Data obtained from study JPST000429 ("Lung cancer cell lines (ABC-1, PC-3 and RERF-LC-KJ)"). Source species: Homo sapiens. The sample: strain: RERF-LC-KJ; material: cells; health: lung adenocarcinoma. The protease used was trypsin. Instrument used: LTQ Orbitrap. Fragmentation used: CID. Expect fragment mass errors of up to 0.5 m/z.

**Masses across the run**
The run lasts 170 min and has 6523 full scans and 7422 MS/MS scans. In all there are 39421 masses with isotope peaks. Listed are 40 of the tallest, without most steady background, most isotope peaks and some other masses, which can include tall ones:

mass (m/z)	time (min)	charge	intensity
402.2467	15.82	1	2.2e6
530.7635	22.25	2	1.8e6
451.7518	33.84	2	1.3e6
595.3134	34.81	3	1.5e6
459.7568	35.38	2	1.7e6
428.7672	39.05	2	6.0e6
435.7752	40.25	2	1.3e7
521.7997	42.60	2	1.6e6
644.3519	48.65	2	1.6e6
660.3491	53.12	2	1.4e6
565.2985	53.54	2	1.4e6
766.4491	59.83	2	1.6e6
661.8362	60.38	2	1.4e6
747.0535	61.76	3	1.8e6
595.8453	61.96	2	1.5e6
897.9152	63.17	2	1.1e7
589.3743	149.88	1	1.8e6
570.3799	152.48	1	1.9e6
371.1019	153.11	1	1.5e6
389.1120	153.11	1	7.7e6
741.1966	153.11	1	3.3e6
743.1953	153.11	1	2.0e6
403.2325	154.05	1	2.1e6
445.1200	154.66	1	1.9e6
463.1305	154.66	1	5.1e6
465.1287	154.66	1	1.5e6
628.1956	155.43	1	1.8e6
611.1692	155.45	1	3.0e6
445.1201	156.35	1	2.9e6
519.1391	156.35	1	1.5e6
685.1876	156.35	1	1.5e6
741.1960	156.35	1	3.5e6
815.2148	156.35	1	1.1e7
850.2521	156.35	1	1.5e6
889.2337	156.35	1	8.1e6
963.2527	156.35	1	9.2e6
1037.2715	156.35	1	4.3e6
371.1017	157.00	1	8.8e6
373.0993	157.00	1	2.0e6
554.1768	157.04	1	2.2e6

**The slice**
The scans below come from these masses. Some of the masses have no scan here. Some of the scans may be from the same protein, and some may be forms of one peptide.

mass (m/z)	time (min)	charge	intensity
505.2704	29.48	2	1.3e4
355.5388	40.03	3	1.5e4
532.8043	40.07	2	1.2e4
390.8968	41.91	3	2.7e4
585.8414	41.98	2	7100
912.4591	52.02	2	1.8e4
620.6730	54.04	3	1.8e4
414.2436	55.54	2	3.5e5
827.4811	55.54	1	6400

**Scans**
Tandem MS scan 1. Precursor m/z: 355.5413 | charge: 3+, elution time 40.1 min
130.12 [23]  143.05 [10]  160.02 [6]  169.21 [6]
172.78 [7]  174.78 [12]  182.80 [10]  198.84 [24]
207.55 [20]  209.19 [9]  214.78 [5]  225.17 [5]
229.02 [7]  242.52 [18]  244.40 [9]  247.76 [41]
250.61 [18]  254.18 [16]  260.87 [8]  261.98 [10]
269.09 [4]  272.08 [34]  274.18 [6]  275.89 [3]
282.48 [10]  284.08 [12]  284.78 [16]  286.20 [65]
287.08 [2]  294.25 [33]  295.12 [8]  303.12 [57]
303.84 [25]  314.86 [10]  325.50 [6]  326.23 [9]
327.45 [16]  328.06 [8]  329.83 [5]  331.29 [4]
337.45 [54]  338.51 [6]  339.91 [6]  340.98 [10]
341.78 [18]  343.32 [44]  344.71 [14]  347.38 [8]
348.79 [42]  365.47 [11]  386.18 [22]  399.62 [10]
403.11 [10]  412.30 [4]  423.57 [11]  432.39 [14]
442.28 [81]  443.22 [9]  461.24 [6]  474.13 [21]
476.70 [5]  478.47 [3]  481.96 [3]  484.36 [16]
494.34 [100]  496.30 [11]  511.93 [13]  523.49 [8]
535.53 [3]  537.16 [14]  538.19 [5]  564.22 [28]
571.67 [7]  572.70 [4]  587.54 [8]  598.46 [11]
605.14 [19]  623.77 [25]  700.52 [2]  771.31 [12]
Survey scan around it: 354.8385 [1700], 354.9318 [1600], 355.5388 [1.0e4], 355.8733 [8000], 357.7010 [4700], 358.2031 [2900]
Top candidate: KLTVEEAFK
Confidence: 0.95
Peak annotations:
130.12: y1-NH3
247.76: y4++
286.20: b5++
294.25: y2
326.23: b3-NH3
343.32: b3
365.47: y3
412.30: y7++
442.28: b4
443.22: b4 13C
494.34: y4
700.52: b6

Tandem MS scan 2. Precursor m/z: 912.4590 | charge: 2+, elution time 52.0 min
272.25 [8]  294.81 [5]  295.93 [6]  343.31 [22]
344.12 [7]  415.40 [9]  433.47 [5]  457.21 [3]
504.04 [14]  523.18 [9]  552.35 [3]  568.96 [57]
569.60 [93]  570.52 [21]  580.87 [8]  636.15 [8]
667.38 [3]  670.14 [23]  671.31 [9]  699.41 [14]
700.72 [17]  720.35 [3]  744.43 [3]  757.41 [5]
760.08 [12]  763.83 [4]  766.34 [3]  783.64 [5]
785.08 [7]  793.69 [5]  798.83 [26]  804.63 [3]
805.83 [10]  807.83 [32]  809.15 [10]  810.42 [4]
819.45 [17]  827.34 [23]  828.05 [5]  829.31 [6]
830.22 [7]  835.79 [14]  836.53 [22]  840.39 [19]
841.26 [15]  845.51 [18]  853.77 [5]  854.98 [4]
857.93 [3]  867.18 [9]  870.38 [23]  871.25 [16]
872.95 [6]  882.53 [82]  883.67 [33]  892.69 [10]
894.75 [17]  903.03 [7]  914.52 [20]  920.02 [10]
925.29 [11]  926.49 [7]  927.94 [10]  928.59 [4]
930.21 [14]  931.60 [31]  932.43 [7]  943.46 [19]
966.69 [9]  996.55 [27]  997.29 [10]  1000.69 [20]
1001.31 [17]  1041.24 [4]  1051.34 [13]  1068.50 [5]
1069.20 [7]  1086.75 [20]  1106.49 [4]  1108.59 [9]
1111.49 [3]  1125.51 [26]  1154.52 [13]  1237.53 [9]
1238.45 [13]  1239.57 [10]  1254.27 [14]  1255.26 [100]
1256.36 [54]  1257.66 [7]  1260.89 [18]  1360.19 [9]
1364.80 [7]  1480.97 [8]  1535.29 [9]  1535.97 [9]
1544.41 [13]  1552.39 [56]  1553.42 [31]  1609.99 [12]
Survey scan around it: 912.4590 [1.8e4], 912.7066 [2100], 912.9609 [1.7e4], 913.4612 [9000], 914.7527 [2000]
Top candidate: LTELLEENPDTPEAPR
Confidence: 0.99
Peak annotations:
272.25: y2
343.31: y3
457.21: b4
569.60: y5
670.14: y6
671.31: y6 13C
699.41: b6
810.42: b7-H2O
882.53: y8
883.67: y8 13C
996.55: y9
1108.59: y10-NH3
1125.51: y10
1154.52: b10
1237.53: b11-H2O or y11-NH3
1480.97: y13
1609.99: y14

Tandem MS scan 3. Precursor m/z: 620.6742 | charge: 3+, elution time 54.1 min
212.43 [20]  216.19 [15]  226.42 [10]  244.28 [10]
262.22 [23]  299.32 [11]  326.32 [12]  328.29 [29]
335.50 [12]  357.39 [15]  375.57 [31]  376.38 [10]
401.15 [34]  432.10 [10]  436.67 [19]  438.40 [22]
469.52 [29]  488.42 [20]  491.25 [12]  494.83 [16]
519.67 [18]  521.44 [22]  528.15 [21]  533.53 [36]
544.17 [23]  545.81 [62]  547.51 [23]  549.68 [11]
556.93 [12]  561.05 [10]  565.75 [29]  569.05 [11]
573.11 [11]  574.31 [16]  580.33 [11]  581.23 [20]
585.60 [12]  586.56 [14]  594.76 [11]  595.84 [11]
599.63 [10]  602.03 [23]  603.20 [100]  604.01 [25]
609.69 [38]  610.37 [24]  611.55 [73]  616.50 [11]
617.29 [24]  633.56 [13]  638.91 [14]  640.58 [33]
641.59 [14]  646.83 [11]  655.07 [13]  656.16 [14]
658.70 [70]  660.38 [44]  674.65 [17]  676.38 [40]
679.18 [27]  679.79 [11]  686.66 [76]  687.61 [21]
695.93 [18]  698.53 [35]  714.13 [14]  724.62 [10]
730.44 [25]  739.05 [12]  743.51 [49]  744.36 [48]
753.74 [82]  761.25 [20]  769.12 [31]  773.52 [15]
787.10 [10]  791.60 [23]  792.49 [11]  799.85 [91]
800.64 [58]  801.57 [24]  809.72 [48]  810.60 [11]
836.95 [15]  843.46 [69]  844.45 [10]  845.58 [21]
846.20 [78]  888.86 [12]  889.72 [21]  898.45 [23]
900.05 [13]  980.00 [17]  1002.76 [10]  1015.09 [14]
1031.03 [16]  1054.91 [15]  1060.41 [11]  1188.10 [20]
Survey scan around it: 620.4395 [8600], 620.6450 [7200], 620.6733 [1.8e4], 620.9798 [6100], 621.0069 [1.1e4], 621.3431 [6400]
Top candidate: KPQYEQLTAAGQGILSR
Confidence: 0.99
Peak annotations:
262.22: y2
401.15: y8++
436.67: y9++
488.42: y4
494.83: b8++
565.75: b10++
658.70: b12++
686.66: b13++
730.44: y7
743.51: b14++
753.74: y14++
799.85: b15++
843.46: b16++

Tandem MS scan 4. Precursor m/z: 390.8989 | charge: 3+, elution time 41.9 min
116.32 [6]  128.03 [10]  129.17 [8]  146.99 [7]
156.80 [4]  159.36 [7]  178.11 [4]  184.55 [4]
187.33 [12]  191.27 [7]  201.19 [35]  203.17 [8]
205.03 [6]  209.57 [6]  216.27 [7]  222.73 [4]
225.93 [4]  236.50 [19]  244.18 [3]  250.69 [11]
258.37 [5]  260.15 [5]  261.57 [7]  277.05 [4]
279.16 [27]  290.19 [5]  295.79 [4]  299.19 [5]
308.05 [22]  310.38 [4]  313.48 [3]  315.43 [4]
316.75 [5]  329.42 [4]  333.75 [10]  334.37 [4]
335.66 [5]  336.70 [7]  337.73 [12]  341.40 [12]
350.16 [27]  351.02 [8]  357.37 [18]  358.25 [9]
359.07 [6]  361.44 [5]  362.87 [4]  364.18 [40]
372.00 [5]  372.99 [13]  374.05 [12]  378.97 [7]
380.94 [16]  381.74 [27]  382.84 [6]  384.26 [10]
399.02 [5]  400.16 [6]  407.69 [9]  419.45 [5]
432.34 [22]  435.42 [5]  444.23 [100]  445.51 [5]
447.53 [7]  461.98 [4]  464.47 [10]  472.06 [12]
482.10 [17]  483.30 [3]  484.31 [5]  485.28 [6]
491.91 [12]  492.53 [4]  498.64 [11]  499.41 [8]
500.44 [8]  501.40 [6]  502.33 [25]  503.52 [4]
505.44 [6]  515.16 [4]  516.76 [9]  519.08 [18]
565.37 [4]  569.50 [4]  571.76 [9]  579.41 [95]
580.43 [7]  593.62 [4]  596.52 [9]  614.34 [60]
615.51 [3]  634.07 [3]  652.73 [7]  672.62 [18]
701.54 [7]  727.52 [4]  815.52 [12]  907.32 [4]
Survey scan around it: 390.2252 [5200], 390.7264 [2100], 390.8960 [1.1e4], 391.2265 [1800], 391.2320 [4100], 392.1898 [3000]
Top candidate: VKGDVDISLPK
Confidence: 0.90
Peak annotations:
244.18: y2
279.16: y5++
308.05: b6++
357.37: y3
364.18: b7++
400.16: b4
407.69: b8++
444.23: y4
464.47: b9++
614.34: b6
615.51: b6 13C
672.62: y6
727.52: b7

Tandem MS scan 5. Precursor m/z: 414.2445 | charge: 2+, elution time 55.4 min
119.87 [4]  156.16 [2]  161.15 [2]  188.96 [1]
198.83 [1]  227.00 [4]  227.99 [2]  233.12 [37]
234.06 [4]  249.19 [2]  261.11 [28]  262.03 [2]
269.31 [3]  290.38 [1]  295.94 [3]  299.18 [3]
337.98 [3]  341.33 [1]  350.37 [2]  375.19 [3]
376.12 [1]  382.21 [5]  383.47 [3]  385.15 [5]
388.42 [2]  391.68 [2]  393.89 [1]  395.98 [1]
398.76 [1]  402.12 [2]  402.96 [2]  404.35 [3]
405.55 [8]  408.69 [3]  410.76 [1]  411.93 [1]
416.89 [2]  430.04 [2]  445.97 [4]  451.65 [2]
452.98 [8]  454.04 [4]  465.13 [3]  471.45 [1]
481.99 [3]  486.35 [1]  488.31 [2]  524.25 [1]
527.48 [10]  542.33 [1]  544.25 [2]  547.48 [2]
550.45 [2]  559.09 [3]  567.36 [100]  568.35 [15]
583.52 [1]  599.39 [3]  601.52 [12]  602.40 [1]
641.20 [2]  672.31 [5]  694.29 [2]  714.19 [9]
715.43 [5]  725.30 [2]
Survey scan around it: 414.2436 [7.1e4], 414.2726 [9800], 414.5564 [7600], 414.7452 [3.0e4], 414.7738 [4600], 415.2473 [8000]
Top candidate: LFNAIIH
Confidence: 0.99
Peak annotations:
119.87: imm. F
233.12: a2
261.11: b2
375.19: b3
382.21: y3
445.97: b4
452.98: y4
559.09: b5
567.36: y5
568.35: y5 13C
672.31: b6
714.19: y6

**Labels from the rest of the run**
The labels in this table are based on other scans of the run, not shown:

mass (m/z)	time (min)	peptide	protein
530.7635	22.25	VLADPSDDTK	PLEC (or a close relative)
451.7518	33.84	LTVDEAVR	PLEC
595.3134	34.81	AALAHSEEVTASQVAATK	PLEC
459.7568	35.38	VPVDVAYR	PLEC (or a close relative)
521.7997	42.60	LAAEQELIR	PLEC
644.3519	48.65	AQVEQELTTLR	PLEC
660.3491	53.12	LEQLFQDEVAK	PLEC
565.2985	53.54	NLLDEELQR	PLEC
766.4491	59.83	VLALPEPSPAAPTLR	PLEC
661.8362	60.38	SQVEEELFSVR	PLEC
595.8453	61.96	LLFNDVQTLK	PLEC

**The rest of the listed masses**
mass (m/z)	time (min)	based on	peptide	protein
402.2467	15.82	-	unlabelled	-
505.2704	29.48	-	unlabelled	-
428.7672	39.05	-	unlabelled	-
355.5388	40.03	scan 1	KLTVEEAFK	EPPK1
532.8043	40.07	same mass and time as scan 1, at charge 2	KLTVEEAFK	EPPK1
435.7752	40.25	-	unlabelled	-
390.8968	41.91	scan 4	VKGDVDISLPK	AHNAK
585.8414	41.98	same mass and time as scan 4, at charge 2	VKGDVDISLPK	AHNAK
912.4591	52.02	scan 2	LTELLEENPDTPEAPR	DST
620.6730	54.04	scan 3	KPQYEQLTAAGQGILSR	DST
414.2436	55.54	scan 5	LFNAIIH	PLEC (or a close relative)
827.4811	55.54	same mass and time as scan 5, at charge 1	LFNAIIH	PLEC (or a close relative)
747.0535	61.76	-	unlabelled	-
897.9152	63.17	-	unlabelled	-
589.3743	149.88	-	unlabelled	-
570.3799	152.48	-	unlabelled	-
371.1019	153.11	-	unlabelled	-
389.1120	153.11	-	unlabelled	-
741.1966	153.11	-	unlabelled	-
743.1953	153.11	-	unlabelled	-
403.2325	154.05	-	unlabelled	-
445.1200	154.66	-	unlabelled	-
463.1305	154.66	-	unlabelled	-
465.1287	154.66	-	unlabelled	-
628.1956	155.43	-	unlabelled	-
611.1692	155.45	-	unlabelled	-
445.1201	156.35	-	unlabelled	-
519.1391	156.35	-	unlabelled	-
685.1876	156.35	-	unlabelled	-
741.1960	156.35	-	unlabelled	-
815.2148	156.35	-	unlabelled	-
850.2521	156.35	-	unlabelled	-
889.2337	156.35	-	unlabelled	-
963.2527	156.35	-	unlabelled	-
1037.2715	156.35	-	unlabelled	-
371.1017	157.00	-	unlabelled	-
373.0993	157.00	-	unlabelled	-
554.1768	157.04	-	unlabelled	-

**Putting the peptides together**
- Scans 2 and 3: 2 peptides of Dystonin (DST, Q03001). These scans cover residues 4579-4594 and 4679-4695 of its 7570 residues.